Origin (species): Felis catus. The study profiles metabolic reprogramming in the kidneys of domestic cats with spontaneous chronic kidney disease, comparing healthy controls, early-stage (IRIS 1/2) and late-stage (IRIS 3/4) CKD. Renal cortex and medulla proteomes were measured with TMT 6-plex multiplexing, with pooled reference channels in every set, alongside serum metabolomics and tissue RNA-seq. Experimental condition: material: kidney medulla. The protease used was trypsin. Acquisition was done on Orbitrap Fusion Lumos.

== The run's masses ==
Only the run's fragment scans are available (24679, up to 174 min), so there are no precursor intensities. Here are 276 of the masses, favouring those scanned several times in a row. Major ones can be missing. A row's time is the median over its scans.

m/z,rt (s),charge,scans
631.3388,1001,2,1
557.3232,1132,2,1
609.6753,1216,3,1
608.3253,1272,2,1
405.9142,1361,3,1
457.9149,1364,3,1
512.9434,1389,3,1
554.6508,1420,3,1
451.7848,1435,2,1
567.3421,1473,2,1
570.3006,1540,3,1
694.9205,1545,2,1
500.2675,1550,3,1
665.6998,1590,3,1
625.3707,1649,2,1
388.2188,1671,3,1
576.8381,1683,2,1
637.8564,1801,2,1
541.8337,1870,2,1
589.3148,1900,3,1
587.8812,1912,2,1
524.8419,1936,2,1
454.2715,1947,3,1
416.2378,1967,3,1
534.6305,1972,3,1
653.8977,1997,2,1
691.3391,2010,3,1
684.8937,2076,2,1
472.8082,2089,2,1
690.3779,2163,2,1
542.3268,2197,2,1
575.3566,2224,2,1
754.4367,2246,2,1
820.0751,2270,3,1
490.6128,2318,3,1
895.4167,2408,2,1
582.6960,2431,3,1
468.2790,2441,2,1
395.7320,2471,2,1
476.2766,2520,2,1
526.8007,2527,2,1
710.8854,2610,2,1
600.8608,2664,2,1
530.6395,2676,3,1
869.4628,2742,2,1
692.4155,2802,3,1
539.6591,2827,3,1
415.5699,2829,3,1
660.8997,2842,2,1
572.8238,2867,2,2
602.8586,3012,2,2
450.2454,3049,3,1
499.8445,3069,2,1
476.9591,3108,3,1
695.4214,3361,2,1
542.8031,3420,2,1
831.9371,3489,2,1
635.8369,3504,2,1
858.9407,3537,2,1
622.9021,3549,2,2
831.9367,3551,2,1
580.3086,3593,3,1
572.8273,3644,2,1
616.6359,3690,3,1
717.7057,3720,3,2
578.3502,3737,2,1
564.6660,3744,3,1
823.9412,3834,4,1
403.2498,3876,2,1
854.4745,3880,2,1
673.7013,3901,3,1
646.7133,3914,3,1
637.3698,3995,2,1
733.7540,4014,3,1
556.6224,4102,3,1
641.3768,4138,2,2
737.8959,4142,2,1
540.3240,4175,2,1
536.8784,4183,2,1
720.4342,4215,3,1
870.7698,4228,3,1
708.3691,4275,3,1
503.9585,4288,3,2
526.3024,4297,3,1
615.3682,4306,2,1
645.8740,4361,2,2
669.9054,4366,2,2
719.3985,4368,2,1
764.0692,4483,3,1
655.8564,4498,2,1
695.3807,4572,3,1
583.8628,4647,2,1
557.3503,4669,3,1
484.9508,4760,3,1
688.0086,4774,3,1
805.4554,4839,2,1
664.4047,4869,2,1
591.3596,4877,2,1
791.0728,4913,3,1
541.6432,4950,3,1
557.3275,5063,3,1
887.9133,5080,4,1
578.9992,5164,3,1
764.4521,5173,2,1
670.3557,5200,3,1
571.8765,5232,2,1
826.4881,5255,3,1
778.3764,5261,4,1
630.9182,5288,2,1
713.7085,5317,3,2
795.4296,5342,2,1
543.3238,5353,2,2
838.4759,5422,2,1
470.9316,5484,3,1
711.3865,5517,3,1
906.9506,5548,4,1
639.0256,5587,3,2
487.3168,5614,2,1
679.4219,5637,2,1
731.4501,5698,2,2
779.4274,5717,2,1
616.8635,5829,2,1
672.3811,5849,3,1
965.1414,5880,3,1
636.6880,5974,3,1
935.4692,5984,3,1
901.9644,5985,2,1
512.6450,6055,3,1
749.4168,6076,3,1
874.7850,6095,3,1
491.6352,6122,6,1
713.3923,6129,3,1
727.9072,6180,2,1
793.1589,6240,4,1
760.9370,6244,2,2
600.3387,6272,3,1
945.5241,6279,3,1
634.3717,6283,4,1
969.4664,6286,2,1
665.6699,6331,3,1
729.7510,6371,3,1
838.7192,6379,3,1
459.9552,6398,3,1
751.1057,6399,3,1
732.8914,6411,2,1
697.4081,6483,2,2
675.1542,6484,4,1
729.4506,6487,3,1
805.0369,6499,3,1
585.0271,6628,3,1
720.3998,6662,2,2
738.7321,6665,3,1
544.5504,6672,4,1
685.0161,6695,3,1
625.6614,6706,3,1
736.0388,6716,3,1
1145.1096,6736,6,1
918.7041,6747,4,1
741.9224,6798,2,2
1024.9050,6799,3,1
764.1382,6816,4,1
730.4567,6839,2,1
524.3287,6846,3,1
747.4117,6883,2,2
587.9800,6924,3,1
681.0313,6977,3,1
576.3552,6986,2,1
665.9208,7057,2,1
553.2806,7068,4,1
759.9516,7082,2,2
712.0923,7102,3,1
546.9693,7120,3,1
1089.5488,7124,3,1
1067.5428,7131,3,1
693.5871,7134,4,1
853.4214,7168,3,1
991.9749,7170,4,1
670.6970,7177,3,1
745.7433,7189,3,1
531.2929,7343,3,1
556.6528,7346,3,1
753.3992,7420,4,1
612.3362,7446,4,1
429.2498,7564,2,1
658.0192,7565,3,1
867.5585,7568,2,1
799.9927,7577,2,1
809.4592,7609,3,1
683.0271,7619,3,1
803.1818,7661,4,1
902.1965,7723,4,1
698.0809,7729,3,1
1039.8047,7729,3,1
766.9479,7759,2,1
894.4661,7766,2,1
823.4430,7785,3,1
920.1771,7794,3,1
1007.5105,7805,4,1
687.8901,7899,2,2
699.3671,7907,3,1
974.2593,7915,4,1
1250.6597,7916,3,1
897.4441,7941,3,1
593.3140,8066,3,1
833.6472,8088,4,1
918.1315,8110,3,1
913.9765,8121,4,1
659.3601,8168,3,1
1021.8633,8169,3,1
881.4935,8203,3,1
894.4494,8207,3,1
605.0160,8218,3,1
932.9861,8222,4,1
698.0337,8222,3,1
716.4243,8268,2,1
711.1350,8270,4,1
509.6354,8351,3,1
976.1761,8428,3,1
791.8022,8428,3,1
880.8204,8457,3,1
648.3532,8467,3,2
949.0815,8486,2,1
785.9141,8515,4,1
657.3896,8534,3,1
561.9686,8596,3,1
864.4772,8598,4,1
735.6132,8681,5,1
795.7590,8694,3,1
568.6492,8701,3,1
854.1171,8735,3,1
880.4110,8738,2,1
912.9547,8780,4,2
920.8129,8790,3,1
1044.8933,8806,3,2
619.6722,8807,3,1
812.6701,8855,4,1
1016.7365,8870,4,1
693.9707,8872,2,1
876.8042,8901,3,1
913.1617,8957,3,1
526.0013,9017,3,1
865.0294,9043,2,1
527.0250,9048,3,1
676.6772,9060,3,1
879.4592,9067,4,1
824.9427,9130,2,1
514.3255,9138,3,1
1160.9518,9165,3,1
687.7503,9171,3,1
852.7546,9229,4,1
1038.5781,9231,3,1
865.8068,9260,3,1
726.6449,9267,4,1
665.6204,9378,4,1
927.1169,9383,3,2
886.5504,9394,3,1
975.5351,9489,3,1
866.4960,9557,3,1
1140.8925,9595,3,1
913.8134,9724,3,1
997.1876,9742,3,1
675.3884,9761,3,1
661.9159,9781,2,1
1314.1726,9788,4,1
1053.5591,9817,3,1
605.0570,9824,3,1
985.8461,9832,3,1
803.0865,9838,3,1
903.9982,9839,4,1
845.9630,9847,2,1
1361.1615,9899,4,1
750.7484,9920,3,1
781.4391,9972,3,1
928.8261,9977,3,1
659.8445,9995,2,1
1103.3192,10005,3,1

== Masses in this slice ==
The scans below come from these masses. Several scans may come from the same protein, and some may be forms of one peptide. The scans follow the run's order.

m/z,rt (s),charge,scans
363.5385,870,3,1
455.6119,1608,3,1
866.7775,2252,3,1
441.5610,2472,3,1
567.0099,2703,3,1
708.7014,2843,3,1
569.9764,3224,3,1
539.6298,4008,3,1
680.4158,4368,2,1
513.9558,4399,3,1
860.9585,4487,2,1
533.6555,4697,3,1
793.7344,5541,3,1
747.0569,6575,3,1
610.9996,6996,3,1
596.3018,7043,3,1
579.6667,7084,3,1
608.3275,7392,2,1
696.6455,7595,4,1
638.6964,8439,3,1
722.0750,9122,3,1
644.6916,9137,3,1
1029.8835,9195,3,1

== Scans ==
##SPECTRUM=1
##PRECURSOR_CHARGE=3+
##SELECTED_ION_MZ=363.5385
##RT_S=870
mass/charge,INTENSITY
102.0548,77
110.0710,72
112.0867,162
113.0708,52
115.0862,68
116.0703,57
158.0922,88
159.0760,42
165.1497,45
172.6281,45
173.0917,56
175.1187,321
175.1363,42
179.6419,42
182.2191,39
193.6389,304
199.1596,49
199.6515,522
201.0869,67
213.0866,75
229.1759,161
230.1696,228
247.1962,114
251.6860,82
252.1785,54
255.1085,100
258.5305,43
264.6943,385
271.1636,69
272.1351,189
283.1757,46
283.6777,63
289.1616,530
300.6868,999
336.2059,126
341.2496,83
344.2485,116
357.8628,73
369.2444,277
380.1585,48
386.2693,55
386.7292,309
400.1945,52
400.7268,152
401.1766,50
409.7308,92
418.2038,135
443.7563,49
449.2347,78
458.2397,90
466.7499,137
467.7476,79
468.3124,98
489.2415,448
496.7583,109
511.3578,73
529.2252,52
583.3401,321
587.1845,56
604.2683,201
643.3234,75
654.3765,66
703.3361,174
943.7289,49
Peak identities:
| m/z | ion |
|---|---|
| 175.12 | y1 +R |
| 289.16 | y2 +N |
| 418.20 | y3 +E |
| 489.24 | y4 +A |
| 604.27 | y5 +D |
| 703.34 | y6 +V |
| 386.27 | b1 +[TMT6plex]-R |
| 193.64 | b1++ |
| 300.69 | b3++ +VD |
| 336.21 | b4++ +A |
| 400.73 | b5++ +E |
| 158.09 | y1-NH3 |
| 272.14 | y2-NH3 |
| 400.19 | y3-H2O |
| 401.18 | y3-NH3 |
| 468.31 | b2-NH3 |
| 583.34 | b3-NH3 |
| 654.38 | b4-NH3 |
| 449.23 | b6-NH3++ |
| 357.86 | precursor-NH3+++ |
| 173.09 | int(AE-CO) |
| 201.09 | int(AE) |
| 102.05 | imm(E) |
| 112.09 | imm(R-NH3) |
| 230.17 | intact tag |
Candidate sequences:
#1 [TMT6plex]-RVDAENR: 99%
From: Lamin A/C (LMNA, A0ABI7X8J7)

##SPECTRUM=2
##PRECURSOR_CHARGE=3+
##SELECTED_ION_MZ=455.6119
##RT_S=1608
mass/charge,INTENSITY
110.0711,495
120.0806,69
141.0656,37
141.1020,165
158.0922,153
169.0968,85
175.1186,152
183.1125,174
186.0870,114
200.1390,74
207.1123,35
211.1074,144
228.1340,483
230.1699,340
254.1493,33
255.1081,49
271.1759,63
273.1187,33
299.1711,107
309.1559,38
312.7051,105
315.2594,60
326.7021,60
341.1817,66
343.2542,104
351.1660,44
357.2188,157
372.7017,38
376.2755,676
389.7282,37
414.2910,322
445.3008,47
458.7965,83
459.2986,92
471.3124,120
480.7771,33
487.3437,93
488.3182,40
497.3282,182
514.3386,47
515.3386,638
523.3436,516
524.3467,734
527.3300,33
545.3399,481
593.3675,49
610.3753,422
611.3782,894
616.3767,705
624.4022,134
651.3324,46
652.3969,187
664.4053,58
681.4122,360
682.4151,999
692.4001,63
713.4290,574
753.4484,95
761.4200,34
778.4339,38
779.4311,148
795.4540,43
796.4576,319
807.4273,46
Peak identities:
| m/z | ion |
|---|---|
| 175.12 | y1 +R |
| 488.32 | y4 +TVL |
| 545.34 | y5 +G |
| 616.38 | y6 +A |
| 713.43 | y7 +P |
| 357.22 | y7++ |
| 343.25 | b1 +[TMT6plex]-L |
| 414.29 | b2 +A |
| 515.34 | b3 +T |
| 652.40 | b4 +H |
| 326.70 | b4++ |
| 158.09 | y1-NH3 |
| 271.18 | y2-NH3 |
| 527.33 | y5-H2O |
| 497.33 | b3-H2O |
| 480.78 | b8-H2O++ |
| 315.26 | a1 |
| 487.34 | a3 |
| 624.40 | a4 |
| 110.07 | imm(H) |
| 230.17 | intact tag |
Candidate sequences:
#1 [TMT6plex]-LATHPAGTVLR: 99%
From: Ubiquitin-like protein ISG15 (ISG15, B3IX46)

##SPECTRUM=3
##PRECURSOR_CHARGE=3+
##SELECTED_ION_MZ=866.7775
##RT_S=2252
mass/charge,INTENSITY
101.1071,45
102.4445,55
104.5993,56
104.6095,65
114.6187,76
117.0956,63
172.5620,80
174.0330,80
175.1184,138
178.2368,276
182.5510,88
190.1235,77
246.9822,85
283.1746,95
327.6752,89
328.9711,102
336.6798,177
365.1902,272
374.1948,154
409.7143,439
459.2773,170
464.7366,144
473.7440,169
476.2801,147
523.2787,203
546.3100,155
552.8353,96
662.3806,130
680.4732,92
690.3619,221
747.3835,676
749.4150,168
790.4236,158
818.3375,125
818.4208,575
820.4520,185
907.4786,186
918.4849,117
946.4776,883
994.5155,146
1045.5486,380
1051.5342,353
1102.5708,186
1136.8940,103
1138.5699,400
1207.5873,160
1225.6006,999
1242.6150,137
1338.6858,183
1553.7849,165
Peak identities:
| m/z | ion |
|---|---|
| 175.12 | y1 +R |
| 476.28 | y4 +TVT |
| 662.38 | y6 +SV |
| 749.42 | y7 +S |
| 820.45 | y8 +A |
| 907.48 | y9 +S |
| 994.52 | y10 +S |
| 1051.53 | y11 +G |
| 1138.57 | y12 +S |
| 1225.60 | y13 +S |
| 1338.69 | y14 +I |
| 1553.78 | y17 +GGT |
| 459.28 | b3 +[TMT6plex]-ASA |
| 546.31 | b4 +S |
| 690.36 | b6 +GS |
| 747.38 | b7 +G |
| 818.42 | b8 +A |
| 946.48 | b9 +Q |
| 1045.55 | b10 +V |
| 1102.57 | b11 +G |
| 1207.59 | y13-H2O |
| 790.42 | a8 |
| 918.48 | a9 |
Candidate sequences:
#1 [TMT6plex]-ASASGSGAQVGGTISSGSSASSVTVTR: 99%
From: Lamin A/C (LMNA, A0ABI7X8J7)

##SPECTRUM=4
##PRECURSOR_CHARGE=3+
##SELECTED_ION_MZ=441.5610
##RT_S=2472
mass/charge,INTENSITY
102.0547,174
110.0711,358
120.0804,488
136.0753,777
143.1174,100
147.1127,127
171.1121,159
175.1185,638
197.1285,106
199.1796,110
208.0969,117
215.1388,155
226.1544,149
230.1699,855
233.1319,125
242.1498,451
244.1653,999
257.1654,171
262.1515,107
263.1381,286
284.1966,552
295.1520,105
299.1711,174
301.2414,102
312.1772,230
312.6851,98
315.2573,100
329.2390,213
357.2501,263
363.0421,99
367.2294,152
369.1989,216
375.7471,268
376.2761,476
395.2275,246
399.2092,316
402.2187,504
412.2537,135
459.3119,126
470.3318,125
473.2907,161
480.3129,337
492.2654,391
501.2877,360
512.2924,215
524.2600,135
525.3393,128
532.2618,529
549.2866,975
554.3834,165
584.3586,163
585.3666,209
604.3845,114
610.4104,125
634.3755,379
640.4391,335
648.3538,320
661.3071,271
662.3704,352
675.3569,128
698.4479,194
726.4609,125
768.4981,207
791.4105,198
Peak identities:
| m/z | ion |
|---|---|
| 175.12 | y1 +R |
| 312.18 | y2 +H |
| 369.20 | y3 +G |
| 532.26 | y4 +Y |
| 661.31 | y5 +E |
| 492.27 | b2 +[TMT6plex]-FD |
| 549.29 | b3 +G |
| 662.37 | b4 +L |
| 791.41 | b5 +E |
| 295.15 | y2-NH3 |
| 634.38 | a4 |
| 102.05 | imm(E) |
| 110.07 | imm(H) |
| 120.08 | imm(F) |
| 136.08 | imm(Y) |
| 230.17 | intact tag |
Candidate sequences:
#1 [TMT6plex]-FDGLEYGHR: 99%
From: Glutamyl-tRNA(Gln) amidotransferase subunit A, mitochondrial (QRSL1, A0ABI7VV37)

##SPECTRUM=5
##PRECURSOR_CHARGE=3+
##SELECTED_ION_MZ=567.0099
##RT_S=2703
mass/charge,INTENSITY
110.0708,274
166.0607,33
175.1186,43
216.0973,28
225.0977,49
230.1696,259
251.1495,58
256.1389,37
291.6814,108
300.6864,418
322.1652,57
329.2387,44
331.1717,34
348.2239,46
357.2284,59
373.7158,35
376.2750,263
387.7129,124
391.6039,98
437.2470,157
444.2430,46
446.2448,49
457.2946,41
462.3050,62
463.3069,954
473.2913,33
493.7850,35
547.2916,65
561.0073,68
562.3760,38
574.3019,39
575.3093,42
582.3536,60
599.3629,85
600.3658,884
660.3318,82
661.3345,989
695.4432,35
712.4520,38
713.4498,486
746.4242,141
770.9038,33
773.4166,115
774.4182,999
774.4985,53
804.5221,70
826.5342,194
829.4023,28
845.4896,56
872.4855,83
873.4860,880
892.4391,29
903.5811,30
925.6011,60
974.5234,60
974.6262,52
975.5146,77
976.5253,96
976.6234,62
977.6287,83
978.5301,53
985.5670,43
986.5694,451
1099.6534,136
Peak identities:
| m/z | ion |
|---|---|
| 376.28 | y1 +K[TMT6plex] |
| 463.31 | y2 +S |
| 600.37 | y3 +H |
| 300.69 | y3++ |
| 713.45 | y4 +I |
| 357.23 | y4++ |
| 826.53 | y5 +I |
| 925.60 | y6 +V |
| 446.24 | b2 +[TMT6plex]-ES |
| 547.29 | b3 +T |
| 661.33 | b4 +N |
| 774.42 | b5 +I |
| 873.49 | b6 +V |
| 986.57 | b7 +I |
| 1099.65 | b8 +I |
| 582.35 | y3-H2O |
| 291.68 | y3-H2O++ |
| 695.44 | y4-H2O |
| 348.22 | y4-H2O++ |
| 746.42 | a5 |
| 845.49 | a6 |
| 561.01 | precursor-H2O+++ |
| 216.10 | int(TN) |
| 225.10 | int(HS) |
| 251.15 | int(IH) |
| 110.07 | imm(H) |
| 230.17 | intact tag |
Candidate sequences:
#1 [TMT6plex]-ESTNIVIIHSK[TMT6plex]: 98%
From: Aminopeptidase N (ANPEP, P79171)

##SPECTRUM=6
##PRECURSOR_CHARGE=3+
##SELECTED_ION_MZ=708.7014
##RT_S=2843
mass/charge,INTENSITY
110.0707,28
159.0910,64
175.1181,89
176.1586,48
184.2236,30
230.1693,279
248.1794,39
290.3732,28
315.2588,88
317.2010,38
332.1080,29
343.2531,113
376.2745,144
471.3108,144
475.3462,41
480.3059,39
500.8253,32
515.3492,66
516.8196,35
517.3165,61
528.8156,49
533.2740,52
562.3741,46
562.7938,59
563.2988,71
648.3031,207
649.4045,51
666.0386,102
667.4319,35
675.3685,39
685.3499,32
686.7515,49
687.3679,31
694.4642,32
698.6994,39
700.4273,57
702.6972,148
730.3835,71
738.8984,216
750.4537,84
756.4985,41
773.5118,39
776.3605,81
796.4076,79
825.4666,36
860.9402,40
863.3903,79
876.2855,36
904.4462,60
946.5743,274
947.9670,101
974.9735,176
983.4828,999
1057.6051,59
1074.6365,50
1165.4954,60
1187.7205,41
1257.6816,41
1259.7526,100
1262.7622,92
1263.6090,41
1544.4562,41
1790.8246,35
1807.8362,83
Peak identities:
| m/z | ion |
|---|---|
| 175.12 | y1 +R |
| 773.51 | y4 +QIK[TMT6plex] |
| 480.31 | y5++ +W |
| 738.90 | y10++ |
| 796.41 | y11++ +D |
| 860.94 | y12++ +E |
| 904.45 | y13++ +S |
| 317.20 | b1 +[TMT6plex]-S |
| 533.27 | b3 +SE |
| 648.30 | b4 +D |
| 776.36 | b5 +Q |
| 863.39 | b6 +S |
| 1165.50 | b9 +MGN |
| 515.35 | y2-NH3 |
| 756.50 | y4-NH3 |
| 528.82 | y6-NH3++ |
| 730.38 | y10-NH3++ |
| 702.70 | precursor-H2O+++ |
| 332.11 | int(SED) |
| 159.09 | imm(W) |
| 230.17 | intact tag |
Candidate sequences:
#1 [TMT6plex]-SSEDQSMGNWQIK[TMT6plex]R: 99%
From: Lamin A/C (LMNA, A0ABI7X8J7)

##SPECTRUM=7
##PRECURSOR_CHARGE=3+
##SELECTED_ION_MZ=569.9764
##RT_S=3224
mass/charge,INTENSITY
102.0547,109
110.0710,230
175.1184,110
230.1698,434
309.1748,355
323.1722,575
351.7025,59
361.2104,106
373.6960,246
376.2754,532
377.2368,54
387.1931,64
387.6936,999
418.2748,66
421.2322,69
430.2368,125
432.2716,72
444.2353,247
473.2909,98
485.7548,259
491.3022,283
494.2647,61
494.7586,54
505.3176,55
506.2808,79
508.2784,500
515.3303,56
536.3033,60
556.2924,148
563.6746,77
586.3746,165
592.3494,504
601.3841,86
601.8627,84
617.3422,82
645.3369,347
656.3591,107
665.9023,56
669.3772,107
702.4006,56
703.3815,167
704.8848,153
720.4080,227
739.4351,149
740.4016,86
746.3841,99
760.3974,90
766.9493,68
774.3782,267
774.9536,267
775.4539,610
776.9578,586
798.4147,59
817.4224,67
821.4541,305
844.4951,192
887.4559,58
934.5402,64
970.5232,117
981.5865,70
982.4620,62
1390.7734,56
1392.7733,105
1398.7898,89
Peak identities:
| m/z | ion |
|---|---|
| 376.28 | y1 +K[TMT6plex] |
| 491.30 | y2 +D |
| 592.35 | y3 +T |
| 720.41 | y4 +Q |
| 821.45 | y5 +T |
| 934.54 | y6 +L |
| 361.21 | b1 +[TMT6plex]-M |
| 508.28 | b2 +F |
| 645.34 | b3 +H |
| 323.17 | b3++ |
| 774.38 | b4 +E |
| 387.69 | b4++ |
| 887.46 | b5 +L |
| 444.24 | b5++ |
| 494.76 | b6++ +T |
| 473.29 | y2-H2O |
| 702.40 | y4-H2O |
| 703.38 | y4-NH3 |
| 351.70 | y4-H2O++ |
| 485.75 | b6-H2O++ |
| 617.34 | a3 |
| 746.38 | a4 |
| 102.05 | imm(E) |
| 110.07 | imm(H) |
| 230.17 | intact tag |
Candidate sequences:
#1 [TMT6plex]-MFHELTQTDK[TMT6plex]: 99%
From: C-1-tetrahydrofolate synthase, cytoplasmic (MTHFD1, A0ABI8A560)

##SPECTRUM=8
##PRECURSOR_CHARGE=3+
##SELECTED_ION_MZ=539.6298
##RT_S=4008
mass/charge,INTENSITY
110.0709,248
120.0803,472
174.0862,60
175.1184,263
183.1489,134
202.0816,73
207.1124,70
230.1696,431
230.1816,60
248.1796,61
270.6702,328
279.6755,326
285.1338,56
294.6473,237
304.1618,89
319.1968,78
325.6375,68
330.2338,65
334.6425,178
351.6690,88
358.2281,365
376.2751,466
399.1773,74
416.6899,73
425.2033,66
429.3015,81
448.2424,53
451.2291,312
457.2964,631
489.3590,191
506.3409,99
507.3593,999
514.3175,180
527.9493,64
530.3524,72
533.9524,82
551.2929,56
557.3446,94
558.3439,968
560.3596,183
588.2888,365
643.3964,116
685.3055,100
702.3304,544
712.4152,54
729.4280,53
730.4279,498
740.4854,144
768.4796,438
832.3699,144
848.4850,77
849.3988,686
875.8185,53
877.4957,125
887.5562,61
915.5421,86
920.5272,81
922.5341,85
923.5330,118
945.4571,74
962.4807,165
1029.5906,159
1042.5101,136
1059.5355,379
Peak identities:
| m/z | ion |
|---|---|
| 175.12 | y1 +R |
| 304.16 | y2 +E |
| 451.23 | y3 +F |
| 588.29 | y4 +H |
| 294.65 | y4++ |
| 702.33 | y5 +N |
| 351.67 | y5++ |
| 849.40 | y6 +F |
| 425.20 | y6++ |
| 962.48 | y7 +L |
| 1059.54 | y8 +P |
| 358.23 | b1 +[TMT6plex]-Q |
| 457.30 | b2 +V |
| 558.34 | b3 +T |
| 768.48 | b5 +PL |
| 915.54 | b6 +F |
| 1029.59 | b7 +N |
| 685.31 | y5-NH3 |
| 832.37 | y6-NH3 |
| 416.69 | y6-NH3++ |
| 945.46 | y7-NH3 |
| 1042.51 | y8-NH3 |
| 330.23 | a1 |
| 429.30 | a2 |
| 530.35 | a3 |
| 740.49 | a5 |
| 887.56 | a6 |
| 533.95 | precursor-NH3+++ |
| 285.13 | int(HF) |
| 399.18 | int(FNH) |
| 110.07 | imm(H) |
| 120.08 | imm(F) |
| 230.17 | intact tag |
Candidate sequences:
#1 [TMT6plex]-QVTPLFNHFER: 99%
From: Aminopeptidase N (ANPEP, P79171)

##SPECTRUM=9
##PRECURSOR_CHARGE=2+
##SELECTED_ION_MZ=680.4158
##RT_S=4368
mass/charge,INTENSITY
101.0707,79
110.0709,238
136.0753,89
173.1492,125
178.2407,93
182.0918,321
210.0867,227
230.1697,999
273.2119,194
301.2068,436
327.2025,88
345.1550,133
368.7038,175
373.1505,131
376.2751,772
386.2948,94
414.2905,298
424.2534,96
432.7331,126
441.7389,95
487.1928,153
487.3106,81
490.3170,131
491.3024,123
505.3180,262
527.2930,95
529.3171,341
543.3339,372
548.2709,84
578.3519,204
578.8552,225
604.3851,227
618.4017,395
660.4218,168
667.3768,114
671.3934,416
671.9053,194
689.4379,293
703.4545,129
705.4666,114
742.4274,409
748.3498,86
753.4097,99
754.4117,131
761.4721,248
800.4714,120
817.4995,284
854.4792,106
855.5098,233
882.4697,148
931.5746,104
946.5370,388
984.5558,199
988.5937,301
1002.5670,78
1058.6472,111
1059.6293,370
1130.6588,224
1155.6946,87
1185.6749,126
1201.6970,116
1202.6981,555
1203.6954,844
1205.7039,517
Peak identities:
| m/z | ion |
|---|---|
| 376.28 | y1 +K[TMT6plex] |
| 505.32 | y2 +E |
| 618.40 | y3 +L |
| 689.44 | y4 +A |
| 817.50 | y5 +Q |
| 946.54 | y6 +E |
| 1059.63 | y7 +L |
| 301.21 | b1 +[TMT6plex]-A |
| 414.29 | b2 +L |
| 543.33 | b3 +E |
| 671.39 | b4 +Q |
| 742.43 | b5 +A |
| 855.51 | b6 +L |
| 984.56 | b7 +E |
| 487.31 | y2-H2O |
| 800.47 | y5-NH3 |
| 273.21 | a1 |
| 386.29 | a2 |
| 671.91 | precursor-NH3++ |
| 101.07 | imm(Q) |
| 230.17 | intact tag |
Candidate sequences:
#1 [TMT6plex]-ALEQALEK[TMT6plex]: 99%
From: Aminopeptidase N (ANPEP, P79171)
Likely co-fragmented peptide: [TMT6plex]-ALDHSQPPSGLVIDK[TMT6plex] (3+), giving y2 491.30, b3 529.32, y3 604.39, y4 703.45, b5 753.41

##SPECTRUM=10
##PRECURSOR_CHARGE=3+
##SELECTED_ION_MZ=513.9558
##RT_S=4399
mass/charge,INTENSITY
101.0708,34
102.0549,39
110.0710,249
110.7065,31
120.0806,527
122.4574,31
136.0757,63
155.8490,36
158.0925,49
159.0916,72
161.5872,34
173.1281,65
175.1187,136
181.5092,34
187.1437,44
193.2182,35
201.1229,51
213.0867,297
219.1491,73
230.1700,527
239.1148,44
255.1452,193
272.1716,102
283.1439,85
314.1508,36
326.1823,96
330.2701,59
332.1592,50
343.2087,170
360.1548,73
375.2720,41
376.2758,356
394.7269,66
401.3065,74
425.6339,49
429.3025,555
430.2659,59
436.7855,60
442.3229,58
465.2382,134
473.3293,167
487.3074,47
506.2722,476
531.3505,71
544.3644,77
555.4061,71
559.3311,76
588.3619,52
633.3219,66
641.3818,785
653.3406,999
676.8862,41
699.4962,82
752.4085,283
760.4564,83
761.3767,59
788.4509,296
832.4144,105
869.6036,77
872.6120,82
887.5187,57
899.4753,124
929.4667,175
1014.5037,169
Peak identities: -
Candidate sequences: none found

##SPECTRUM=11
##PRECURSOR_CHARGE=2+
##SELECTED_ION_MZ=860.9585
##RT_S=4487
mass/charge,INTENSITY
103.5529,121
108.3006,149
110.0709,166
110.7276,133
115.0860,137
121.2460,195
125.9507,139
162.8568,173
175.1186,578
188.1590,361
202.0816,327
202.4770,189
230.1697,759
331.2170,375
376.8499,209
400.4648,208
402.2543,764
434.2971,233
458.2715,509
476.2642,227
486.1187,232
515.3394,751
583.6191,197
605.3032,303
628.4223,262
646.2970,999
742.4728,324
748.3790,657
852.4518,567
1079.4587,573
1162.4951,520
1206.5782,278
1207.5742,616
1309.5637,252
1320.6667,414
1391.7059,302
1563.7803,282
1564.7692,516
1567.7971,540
Peak identities:
| m/z | ion |
|---|---|
| 175.12 | y1 +R |
| 476.26 | y4 +VAM |
| 605.30 | y5 +E |
| 1206.58 | y11 |
| 331.22 | b1 +[TMT6plex]-T |
| 402.25 | b2 +A |
| 515.34 | b3 +L |
| 628.42 | b4 +I |
| 852.45 | precursor-NH3++ |
| 230.17 | intact tag |
Candidate sequences:
#1 [TMT6plex]-TALINSTGEEVAMR: 99%
From: a variant or close relative of Lamin A/C (LMNA, A0ABI7X8J7)

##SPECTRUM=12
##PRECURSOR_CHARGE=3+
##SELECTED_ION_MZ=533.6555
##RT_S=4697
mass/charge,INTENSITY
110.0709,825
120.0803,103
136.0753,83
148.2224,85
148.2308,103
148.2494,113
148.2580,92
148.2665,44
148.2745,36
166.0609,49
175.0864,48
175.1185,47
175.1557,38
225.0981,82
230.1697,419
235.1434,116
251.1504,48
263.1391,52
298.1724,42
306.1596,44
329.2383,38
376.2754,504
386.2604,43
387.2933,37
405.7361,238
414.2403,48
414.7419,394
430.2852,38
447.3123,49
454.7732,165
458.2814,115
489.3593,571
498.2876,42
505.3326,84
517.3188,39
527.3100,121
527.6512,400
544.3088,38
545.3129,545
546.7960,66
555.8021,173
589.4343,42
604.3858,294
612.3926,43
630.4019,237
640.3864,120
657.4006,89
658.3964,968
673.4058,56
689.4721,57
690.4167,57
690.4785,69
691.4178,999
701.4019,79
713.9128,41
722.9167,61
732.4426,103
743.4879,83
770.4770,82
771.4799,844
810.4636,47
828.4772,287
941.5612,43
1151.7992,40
Peak identities:
| m/z | ion |
|---|---|
| 376.28 | y1 +K[TMT6plex] |
| 489.36 | y2 +L |
| 604.39 | y3 +D |
| 691.42 | y4 +S |
| 828.48 | y5 +H |
| 414.74 | y5++ |
| 941.56 | y6 +I |
| 329.24 | b1 +[TMT6plex]-V |
| 458.28 | b2 +E |
| 545.31 | b3 +S |
| 658.40 | b4 +I |
| 771.48 | b5 +I |
| 454.77 | b6++ +H |
| 498.29 | b7++ +S |
| 555.80 | b8++ +D |
| 673.41 | y4-H2O |
| 810.46 | y5-H2O |
| 405.74 | y5-H2O++ |
| 640.39 | b4-H2O |
| 546.80 | b8-H2O++ |
| 430.29 | a2 |
| 517.32 | a3 |
| 630.40 | a4 |
| 743.49 | a5 |
| 527.65 | precursor-H2O+++ |
| 225.10 | int(HS) |
| 251.15 | int(IH) |
| 110.07 | imm(H) |
| 230.17 | intact tag |
Candidate sequences:
#1 [TMT6plex]-VESIIHSDLK[TMT6plex]: 99%
From: Acyl-coenzyme A oxidase (ACOX2, A0ABI7YSE2)

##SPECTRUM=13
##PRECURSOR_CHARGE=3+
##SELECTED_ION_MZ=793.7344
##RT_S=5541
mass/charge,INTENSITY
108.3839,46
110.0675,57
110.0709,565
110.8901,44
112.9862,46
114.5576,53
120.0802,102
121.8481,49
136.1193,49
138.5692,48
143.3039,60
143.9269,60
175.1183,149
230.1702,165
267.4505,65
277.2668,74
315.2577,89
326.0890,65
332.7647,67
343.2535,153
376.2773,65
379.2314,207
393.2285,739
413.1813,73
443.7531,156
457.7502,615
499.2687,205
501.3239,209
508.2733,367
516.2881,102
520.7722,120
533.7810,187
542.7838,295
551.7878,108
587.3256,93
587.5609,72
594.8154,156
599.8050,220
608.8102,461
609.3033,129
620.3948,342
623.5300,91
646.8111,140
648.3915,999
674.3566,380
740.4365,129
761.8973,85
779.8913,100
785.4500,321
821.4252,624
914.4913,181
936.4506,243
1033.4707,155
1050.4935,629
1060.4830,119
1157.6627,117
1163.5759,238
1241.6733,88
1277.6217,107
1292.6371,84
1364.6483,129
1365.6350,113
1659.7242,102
Peak identities:
| m/z | ion |
|---|---|
| 175.12 | y1 +R |
| 516.29 | y5 |
| 587.33 | y6 +A |
| 674.36 | y7 +S |
| 821.43 | y8 +F |
| 936.45 | y9 +D |
| 1050.49 | y10 +N |
| 1163.58 | y11 +I |
| 1277.62 | y12 +N |
| 1364.65 | y13 +S |
| 343.25 | b1 +[TMT6plex]-L |
| 501.32 | b3 +TG |
| 648.39 | b4 +F |
| 785.45 | b5 +H |
| 393.23 | b5++ |
| 914.49 | b6 +E |
| 457.75 | b6++ |
| 508.27 | b7++ +T |
| 551.79 | b8++ +S |
| 608.81 | b9++ +N |
| 779.89 | b12++ +IND |
| 1033.47 | y10-NH3 |
| 542.78 | b8-H2O++ |
| 599.81 | b9-H2O++ |
| 315.26 | a1 |
| 620.39 | a4 |
| 110.07 | imm(H) |
| 120.08 | imm(F) |
| 230.17 | intact tag |
Candidate sequences:
#1 [TMT6plex]-LTGFHETSNINDFSAGVANR: 99%
From: Glutamine synthetase (GLUL, A0ABI7WDJ3)

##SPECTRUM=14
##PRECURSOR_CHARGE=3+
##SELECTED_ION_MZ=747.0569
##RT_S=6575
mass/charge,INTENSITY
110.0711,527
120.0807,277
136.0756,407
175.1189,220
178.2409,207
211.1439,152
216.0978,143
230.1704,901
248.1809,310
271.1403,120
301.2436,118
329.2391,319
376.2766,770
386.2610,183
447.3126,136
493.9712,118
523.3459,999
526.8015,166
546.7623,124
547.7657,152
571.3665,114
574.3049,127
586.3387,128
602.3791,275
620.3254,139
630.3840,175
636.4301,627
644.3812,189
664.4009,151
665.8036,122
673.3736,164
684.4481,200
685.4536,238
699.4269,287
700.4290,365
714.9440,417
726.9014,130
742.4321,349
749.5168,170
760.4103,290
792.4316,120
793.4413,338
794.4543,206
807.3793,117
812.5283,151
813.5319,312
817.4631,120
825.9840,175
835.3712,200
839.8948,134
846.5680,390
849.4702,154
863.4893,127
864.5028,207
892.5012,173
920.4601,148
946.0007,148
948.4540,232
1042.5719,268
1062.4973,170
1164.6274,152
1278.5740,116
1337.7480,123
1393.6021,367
Peak identities:
| m/z | ion |
|---|---|
| 376.28 | y1 +K[TMT6plex] |
| 523.35 | y2 +F |
| 636.43 | y3 +I |
| 749.52 | y4 +L |
| 846.57 | y5 +P |
| 835.37 | b7 |
| 948.45 | b8 +L |
| 1062.50 | b9 +N |
| 1278.57 | b11 +TD |
| 1393.60 | b12 +D |
| 807.38 | a7 |
| 920.46 | a8 |
| 120.08 | imm(F) |
| 136.08 | imm(Y) |
| 230.17 | intact tag |
Candidate sequences:
#1 RDQANYSLNTDDPLIFK[TMT6plex]: 99%
From: Adenosine deaminase (ADA, A0ABI7YI20)

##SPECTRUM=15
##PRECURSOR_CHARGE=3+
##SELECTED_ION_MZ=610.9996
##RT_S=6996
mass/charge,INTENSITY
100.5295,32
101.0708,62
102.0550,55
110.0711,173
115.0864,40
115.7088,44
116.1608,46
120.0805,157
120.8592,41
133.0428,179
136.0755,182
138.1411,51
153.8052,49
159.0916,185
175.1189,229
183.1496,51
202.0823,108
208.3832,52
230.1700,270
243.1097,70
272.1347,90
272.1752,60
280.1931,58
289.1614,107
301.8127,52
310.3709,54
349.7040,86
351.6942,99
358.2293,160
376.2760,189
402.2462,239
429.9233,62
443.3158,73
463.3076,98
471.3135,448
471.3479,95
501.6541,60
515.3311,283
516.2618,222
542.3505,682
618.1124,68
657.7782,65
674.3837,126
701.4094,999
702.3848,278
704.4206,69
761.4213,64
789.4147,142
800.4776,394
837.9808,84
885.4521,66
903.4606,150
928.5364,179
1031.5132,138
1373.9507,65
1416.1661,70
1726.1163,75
Peak identities:
| m/z | ion |
|---|---|
| 175.12 | y1 +R |
| 289.16 | y2 +N |
| 402.25 | y3 +L |
| 515.33 | y4 +I |
| 701.41 | y5 +W |
| 800.48 | y6 +V |
| 928.54 | y7 +Q |
| 358.23 | b2 +[TMT6plex]-GA |
| 471.31 | b3 +L |
| 542.35 | b4 +A |
| 702.38 | b5 +C[Carbamidomethyl] |
| 789.41 | b6 +S |
| 903.46 | b7 +N |
| 1031.51 | b8 +Q |
| 272.13 | y2-NH3 |
| 885.45 | b7-H2O |
| 443.32 | a3 |
| 674.38 | a5 |
| 761.42 | a6 |
| 202.08 | int(SN) |
| 243.11 | int(NQ) |
| 101.07 | imm(Q) |
| 133.04 | imm(C(cam)) |
| 159.09 | imm(W) |
| 230.17 | intact tag |
Candidate sequences:
#1 [TMT6plex]-GALAC[Carbamidomethyl]SNQVWILNR: 99%
From: Aminopeptidase N (ANPEP, P79171)

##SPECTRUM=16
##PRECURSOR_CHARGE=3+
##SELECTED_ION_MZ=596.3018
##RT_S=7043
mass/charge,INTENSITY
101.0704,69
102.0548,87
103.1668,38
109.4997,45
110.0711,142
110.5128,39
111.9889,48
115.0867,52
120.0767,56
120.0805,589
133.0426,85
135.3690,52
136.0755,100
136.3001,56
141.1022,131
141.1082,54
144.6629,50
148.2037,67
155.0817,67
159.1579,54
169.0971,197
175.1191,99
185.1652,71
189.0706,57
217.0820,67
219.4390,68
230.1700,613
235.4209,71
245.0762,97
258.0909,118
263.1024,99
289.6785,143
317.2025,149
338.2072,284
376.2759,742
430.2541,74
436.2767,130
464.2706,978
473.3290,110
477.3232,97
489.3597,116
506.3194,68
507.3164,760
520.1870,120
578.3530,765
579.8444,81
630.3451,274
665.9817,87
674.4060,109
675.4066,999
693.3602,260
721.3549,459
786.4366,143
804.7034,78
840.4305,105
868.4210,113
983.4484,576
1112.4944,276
Peak identities:
| m/z | ion |
|---|---|
| 376.28 | y1 +K[TMT6plex] |
| 507.32 | y2 +M |
| 578.35 | y3 +A |
| 289.68 | y3++ |
| 675.41 | y4 +P |
| 338.21 | y4++ |
| 317.20 | b1 +[TMT6plex]-S |
| 464.27 | b2 +F |
| 721.35 | b4 +PC[Carbamidomethyl] |
| 868.42 | b5 +F |
| 983.45 | b6 +D |
| 1112.49 | b7 +E |
| 786.44 | y5-H2O |
| 436.28 | a2 |
| 693.36 | a4 |
| 840.43 | a5 |
| 141.10 | int(PA-CO) |
| 169.10 | int(PA) |
| 217.08 | int(DE-CO) |
| 245.08 | int(DE) |
| 258.09 | int(PC[Carbamidomethyl]) |
| 263.10 | int(FD) |
| 520.19 | int(PC[Carbamidomethyl]FD) |
| 102.05 | imm(E) |
| 120.08 | imm(F) |
| 133.04 | imm(C(cam)) |
| 230.17 | intact tag |
Candidate sequences:
#1 [TMT6plex]-SFPC[Carbamidomethyl]FDEPAMK[TMT6plex]: 99%
From: Aminopeptidase N (ANPEP, P79171)

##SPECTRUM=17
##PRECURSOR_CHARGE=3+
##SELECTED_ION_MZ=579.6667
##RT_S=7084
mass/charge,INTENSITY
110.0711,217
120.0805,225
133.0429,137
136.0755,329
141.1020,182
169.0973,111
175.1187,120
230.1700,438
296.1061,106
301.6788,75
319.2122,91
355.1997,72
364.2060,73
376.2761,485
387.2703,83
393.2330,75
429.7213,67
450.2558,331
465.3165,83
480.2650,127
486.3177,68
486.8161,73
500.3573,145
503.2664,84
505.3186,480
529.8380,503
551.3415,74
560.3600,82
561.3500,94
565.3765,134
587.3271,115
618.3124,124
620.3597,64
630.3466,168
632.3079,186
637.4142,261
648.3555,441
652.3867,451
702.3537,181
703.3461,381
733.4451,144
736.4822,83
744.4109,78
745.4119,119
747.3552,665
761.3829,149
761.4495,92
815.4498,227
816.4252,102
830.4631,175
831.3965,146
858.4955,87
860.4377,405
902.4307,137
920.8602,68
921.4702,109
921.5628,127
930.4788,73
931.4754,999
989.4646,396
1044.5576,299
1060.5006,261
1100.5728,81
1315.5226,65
Peak identities:
| m/z | ion |
|---|---|
| 175.12 | y1 +R |
| 387.27 | y3 +VL |
| 500.36 | y4 +L |
| 637.41 | y5 +H |
| 319.21 | y5++ |
| 736.48 | y6 +V |
| 921.56 | y8 +NA |
| 503.27 | b3 +[TMT6plex]-SAD |
| 632.31 | b4 +E |
| 703.35 | b5 +A |
| 816.43 | b6 +I |
| 930.48 | b7 +N |
| 1100.57 | b9 +AV |
| 110.07 | imm(H) |
| 230.17 | intact tag |
Candidate sequences:
#1 [TMT6plex]-SADEAINAVHLVLR: 99%
From: Ring finger protein 213 (RNF213, A0ABI7Z923)

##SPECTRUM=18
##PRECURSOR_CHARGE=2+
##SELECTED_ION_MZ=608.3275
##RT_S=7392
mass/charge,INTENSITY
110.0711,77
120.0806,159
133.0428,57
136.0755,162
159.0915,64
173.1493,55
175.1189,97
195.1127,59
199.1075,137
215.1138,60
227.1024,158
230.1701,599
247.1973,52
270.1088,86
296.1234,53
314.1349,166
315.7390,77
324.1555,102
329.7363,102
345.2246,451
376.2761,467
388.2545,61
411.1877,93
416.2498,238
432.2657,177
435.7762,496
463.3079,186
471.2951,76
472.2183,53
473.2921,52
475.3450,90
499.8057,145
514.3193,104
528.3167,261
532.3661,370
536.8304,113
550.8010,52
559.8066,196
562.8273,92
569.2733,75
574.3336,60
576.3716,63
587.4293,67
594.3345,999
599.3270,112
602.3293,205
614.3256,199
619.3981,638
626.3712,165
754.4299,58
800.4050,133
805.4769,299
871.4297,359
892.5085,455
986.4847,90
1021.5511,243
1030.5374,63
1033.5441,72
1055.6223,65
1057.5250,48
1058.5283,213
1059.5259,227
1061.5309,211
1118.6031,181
Peak identities:
| m/z | ion |
|---|---|
| 175.12 | y1 +R |
| 345.22 | y3 +LG |
| 614.33 | y6 +PGD |
| 800.41 | y7 +W |
| 416.25 | b1 +[TMT6plex]-W |
| 602.33 | b2 +W |
| 871.43 | b5 +PGD |
| 215.11 | y2-NH3 |
| 388.25 | a1 |
| 574.33 | a2 |
| 599.33 | precursor-H2O++ |
| 159.09 | imm(W) |
| 230.17 | intact tag |
Candidate sequences:
#1 [TMT6plex]-WWPGDLGR: 90%
From: Acyl-coenzyme A oxidase (ACOX2, A0ABI7YSE2)

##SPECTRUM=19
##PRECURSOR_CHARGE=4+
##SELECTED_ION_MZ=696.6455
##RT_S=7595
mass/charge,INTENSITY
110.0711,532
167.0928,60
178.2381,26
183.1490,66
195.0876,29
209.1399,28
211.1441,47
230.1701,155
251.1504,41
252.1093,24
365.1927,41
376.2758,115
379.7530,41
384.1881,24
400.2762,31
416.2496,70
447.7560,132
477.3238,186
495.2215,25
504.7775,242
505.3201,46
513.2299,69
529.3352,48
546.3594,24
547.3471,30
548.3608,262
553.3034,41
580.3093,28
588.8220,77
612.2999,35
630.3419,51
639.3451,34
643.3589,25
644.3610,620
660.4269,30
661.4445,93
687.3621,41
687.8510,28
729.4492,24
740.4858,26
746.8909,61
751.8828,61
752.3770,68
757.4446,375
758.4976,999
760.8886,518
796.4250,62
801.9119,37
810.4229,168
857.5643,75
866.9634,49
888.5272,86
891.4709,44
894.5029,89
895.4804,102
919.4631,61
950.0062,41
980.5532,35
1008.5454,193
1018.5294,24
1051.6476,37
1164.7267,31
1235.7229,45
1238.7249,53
Peak identities:
| m/z | ion |
|---|---|
| 376.28 | y1 +K[TMT6plex] |
| 477.32 | y2 +T |
| 548.36 | y3 +A |
| 661.44 | y4 +L |
| 758.50 | y5 +P |
| 379.75 | y5++ |
| 857.56 | y6 +V |
| 1051.65 | y8 +GH |
| 1164.73 | y9 +I |
| 416.25 | b1 +[TMT6plex]-W |
| 529.34 | b2 +I |
| 644.36 | b3 +D |
| 757.44 | b4 +I |
| 894.50 | b5 +H |
| 447.76 | b5++ |
| 1008.55 | b6 +N |
| 504.78 | b6++ |
| 553.30 | b7++ +P |
| 588.82 | b8++ +A |
| 639.35 | b9++ +T |
| 760.89 | b11++ +NE |
| 810.42 | b12++ +V |
| 866.96 | b13++ +I |
| 895.48 | b14++ +G |
| 740.49 | y5-H2O |
| 580.31 | b8-NH3++ |
| 630.34 | b9-H2O++ |
| 687.36 | b10-H2O++ |
| 687.85 | b10-NH3++ |
| 751.88 | b11-H2O++ |
| 752.38 | b11-NH3++ |
| 801.91 | b12-NH3++ |
| 729.45 | a4 |
| 980.55 | a6 |
| 167.09 | int(GH-CO) |
| 183.15 | int(PL-CO) |
| 195.09 | int(GH) |
| 211.14 | int(PL) |
| 251.15 | int(IH) |
| 252.11 | int(HN) |
| 365.19 | int(IHN) |
| 384.19 | int(NPAT) |
| 513.23 | int(PATNE) |
| 612.30 | int(PATNEV) |
| 110.07 | imm(H) |
| 230.17 | intact tag |
Candidate sequences:
#1 [TMT6plex]-WIDIHNPATNEVIGHVPLATK[TMT6plex]: 99%
From: methylmalonate-semialdehyde dehydrogenase (CoA acylating) (ALDH6A1, A0ABI8AAA9)

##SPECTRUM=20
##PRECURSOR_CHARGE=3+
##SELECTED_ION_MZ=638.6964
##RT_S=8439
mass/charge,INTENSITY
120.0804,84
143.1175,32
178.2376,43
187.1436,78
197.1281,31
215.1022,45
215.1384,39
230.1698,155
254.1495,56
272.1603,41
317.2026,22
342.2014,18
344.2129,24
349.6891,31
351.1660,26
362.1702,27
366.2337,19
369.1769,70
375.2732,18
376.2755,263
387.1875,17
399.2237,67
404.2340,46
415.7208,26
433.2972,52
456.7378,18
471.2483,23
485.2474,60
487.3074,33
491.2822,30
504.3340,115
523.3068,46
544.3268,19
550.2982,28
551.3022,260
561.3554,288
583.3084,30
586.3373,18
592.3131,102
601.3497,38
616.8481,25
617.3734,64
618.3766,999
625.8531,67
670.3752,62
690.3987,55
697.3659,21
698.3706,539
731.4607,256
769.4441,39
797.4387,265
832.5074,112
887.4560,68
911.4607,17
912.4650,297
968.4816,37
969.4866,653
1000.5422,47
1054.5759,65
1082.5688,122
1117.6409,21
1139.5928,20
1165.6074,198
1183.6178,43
Peak identities:
| m/z | ion |
|---|---|
| 376.28 | y1 +K[TMT6plex] |
| 504.33 | y2 +Q |
| 561.36 | y3 +G |
| 618.38 | y4 +G |
| 731.46 | y5 +L |
| 366.23 | y5++ |
| 832.51 | y6 +T |
| 1117.64 | y9 +N[Deamidated]GL |
| 317.20 | b1 +[TMT6plex]-S |
| 404.23 | b2 +S |
| 551.30 | b3 +F |
| 698.37 | b4 +F |
| 797.44 | b5 +V |
| 912.47 | b6 +N[Deamidated] |
| 969.49 | b7 +G |
| 1082.57 | b8 +L |
| 1183.62 | b9 +T |
| 487.31 | y2-NH3 |
| 544.33 | y3-NH3 |
| 601.35 | y4-NH3 |
| 1165.61 | b9-H2O |
| 523.31 | a3 |
| 670.38 | a4 |
| 769.44 | a5 |
| 1054.58 | a8 |
| 187.14 | int(LT-CO) |
| 197.13 | int(LT-H2O) |
| 215.10 | int(VN[Deamidated]) |
| 215.14 | int(LT) |
| 254.15 | int(GLT-H2O) |
| 272.16 | int(GLT) |
| 362.17 | int(FVN[Deamidated]) |
| 387.19 | int(N[Deamidated]GLT) |
| 120.08 | imm(F) |
| 230.17 | intact tag |
Candidate sequences:
#1 [TMT6plex]-SSFFVN[Deamidated]GLTLGGQK[TMT6plex]: 99%
From: Profilin (PFN1, A0ABI7ZTY4)

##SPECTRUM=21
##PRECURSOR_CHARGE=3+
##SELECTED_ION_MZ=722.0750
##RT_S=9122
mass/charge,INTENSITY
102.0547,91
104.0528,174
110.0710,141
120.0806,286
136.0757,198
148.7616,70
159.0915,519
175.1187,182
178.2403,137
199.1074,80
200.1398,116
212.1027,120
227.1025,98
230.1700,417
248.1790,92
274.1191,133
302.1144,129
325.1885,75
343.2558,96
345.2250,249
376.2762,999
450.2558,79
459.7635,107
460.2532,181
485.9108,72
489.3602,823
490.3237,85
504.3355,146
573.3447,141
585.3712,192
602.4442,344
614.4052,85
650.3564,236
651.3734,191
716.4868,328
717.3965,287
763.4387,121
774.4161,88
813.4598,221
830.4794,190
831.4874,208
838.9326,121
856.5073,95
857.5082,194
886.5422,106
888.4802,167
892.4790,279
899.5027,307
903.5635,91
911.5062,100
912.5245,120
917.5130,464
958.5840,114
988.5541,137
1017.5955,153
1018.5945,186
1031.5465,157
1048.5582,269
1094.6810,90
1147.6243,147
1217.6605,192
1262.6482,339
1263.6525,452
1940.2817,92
Peak identities:
| m/z | ion |
|---|---|
| 376.28 | y1 +K[TMT6plex] |
| 489.36 | y2 +I |
| 602.44 | y3 +L |
| 716.49 | y4 +N |
| 1017.60 | y6 +DW |
| 343.26 | b1 +[TMT6plex]-L |
| 573.34 | b3 +TE |
| 717.40 | b5 +SG |
| 830.48 | b6 +L |
| 917.51 | b7 +S |
| 1048.56 | b8 +M |
| 1147.62 | b9 +V |
| 1262.65 | b10 +D |
| 899.50 | b7-H2O |
| 274.12 | int(DW-CO) |
| 302.11 | int(DW) |
| 102.05 | imm(E) |
| 104.05 | imm(M) |
| 159.09 | imm(W) |
| 230.17 | intact tag |
| 1018.59 | y6 M+1 |
| 1263.65 | b10 M+1 |
Candidate sequences:
#1 [TMT6plex]-LTESGLSMVDWNLIK[TMT6plex]: 99%
From: Cytochrome c oxidase assembly homolog COX15 (COX15, A0ABI7YH45)

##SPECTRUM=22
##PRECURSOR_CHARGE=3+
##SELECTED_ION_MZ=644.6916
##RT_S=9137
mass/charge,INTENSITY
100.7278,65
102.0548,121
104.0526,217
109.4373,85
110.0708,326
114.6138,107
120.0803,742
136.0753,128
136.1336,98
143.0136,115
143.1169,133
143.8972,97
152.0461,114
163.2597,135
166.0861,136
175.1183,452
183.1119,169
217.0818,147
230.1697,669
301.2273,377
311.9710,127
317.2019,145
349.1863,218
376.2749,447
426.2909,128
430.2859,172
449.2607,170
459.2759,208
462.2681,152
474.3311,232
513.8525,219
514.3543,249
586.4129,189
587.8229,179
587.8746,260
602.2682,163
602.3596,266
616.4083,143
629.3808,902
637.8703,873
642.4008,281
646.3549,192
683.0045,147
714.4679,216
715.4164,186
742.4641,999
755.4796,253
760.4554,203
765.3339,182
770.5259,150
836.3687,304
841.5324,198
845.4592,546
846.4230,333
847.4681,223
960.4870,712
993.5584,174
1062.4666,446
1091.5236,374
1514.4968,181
Peak identities:
| m/z | ion |
|---|---|
| 175.12 | y1 +R |
| 602.36 | y5 |
| 845.46 | y7 +GW |
| 960.49 | y8 +D |
| 1091.52 | y9 +M |
| 459.28 | b2 +[TMT6plex]-TQ |
| 629.38 | b4 +LG |
| 742.46 | b5 +L |
| 841.53 | b6 +V |
| 714.47 | a5 |
| 104.05 | imm(M) |
| 230.17 | intact tag |
Candidate sequences:
#1 [TMT6plex]-TQLGLVMDGWNSLIR: 99%
From: Phosphatidylinositol-3-phosphatase SAC1 (SACM1L, A0ABI8ALI2)

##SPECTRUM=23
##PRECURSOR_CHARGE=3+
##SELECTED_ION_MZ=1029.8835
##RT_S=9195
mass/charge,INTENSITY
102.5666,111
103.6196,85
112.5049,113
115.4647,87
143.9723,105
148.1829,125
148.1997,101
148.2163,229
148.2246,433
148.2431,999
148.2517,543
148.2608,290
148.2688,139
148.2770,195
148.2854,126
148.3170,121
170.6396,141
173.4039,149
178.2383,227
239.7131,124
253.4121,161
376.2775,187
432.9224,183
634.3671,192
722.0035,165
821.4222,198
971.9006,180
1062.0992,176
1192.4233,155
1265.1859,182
Peak identities: -
Candidate sequences: no confident match

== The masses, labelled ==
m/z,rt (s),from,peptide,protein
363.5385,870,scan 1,[TMT6plex]-RVDAENR,LMNA
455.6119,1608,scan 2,[TMT6plex]-LATHPAGTVLR,ISG15
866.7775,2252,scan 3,[TMT6plex]-ASASGSGAQVGGTISSGSSASSVTVTR,LMNA
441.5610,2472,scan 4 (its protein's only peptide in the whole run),[TMT6plex]-FDGLEYGHR,QRSL1 (rests on one peptide)
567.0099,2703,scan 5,[TMT6plex]-ESTNIVIIHSK[TMT6plex],ANPEP
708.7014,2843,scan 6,[TMT6plex]-SSEDQSMGNWQIK[TMT6plex]R,LMNA
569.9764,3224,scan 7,[TMT6plex]-MFHELTQTDK[TMT6plex],MTHFD1
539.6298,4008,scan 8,[TMT6plex]-QVTPLFNHFER,ANPEP
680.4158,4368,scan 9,[TMT6plex]-ALEQALEK[TMT6plex],ANPEP
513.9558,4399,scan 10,unknown,-
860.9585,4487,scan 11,[TMT6plex]-TALINSTGEEVAMR,a variant or close relative of LMNA
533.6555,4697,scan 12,[TMT6plex]-VESIIHSDLK[TMT6plex],ACOX2
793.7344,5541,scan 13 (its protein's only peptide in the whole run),[TMT6plex]-LTGFHETSNINDFSAGVANR,GLUL (rests on one peptide)
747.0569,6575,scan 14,RDQANYSLNTDDPLIFK[TMT6plex],ADA
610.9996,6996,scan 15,[TMT6plex]-GALAC[Carbamidomethyl]SNQVWILNR,ANPEP
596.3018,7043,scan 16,[TMT6plex]-SFPC[Carbamidomethyl]FDEPAMK[TMT6plex],ANPEP
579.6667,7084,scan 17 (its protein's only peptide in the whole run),[TMT6plex]-SADEAINAVHLVLR,RNF213 (rests on one peptide)
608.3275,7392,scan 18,[TMT6plex]-WWPGDLGR,ACOX2
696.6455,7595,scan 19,[TMT6plex]-WIDIHNPATNEVIGHVPLATK[TMT6plex],ALDH6A1
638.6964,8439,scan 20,[TMT6plex]-SSFFVN[Deamidated]GLTLGGQK[TMT6plex],PFN1
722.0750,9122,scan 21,[TMT6plex]-LTESGLSMVDWNLIK[TMT6plex],COX15
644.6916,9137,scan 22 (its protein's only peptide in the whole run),[TMT6plex]-TQLGLVMDGWNSLIR,SACM1L (rests on one peptide)
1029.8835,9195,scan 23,unknown,-

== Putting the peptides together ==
- Scans 1, 3, 6 and 11: 4 peptides of Lamin A/C (LMNA, A0ABI7X8J7) or of its close relatives.
- Scans 5, 8, 9, 15 and 16: 5 peptides of Aminopeptidase N (ANPEP, P79171). These scans cover residues 113-123, 219-229, 726-736, 831-844 and 937-944 of its 967 residues.
- Scans 12 and 18: 2 peptides of Acyl-coenzyme A oxidase (ACOX2, A0ABI7YSE2). These scans cover residues 53-62 and 190-197 of its 681 residues.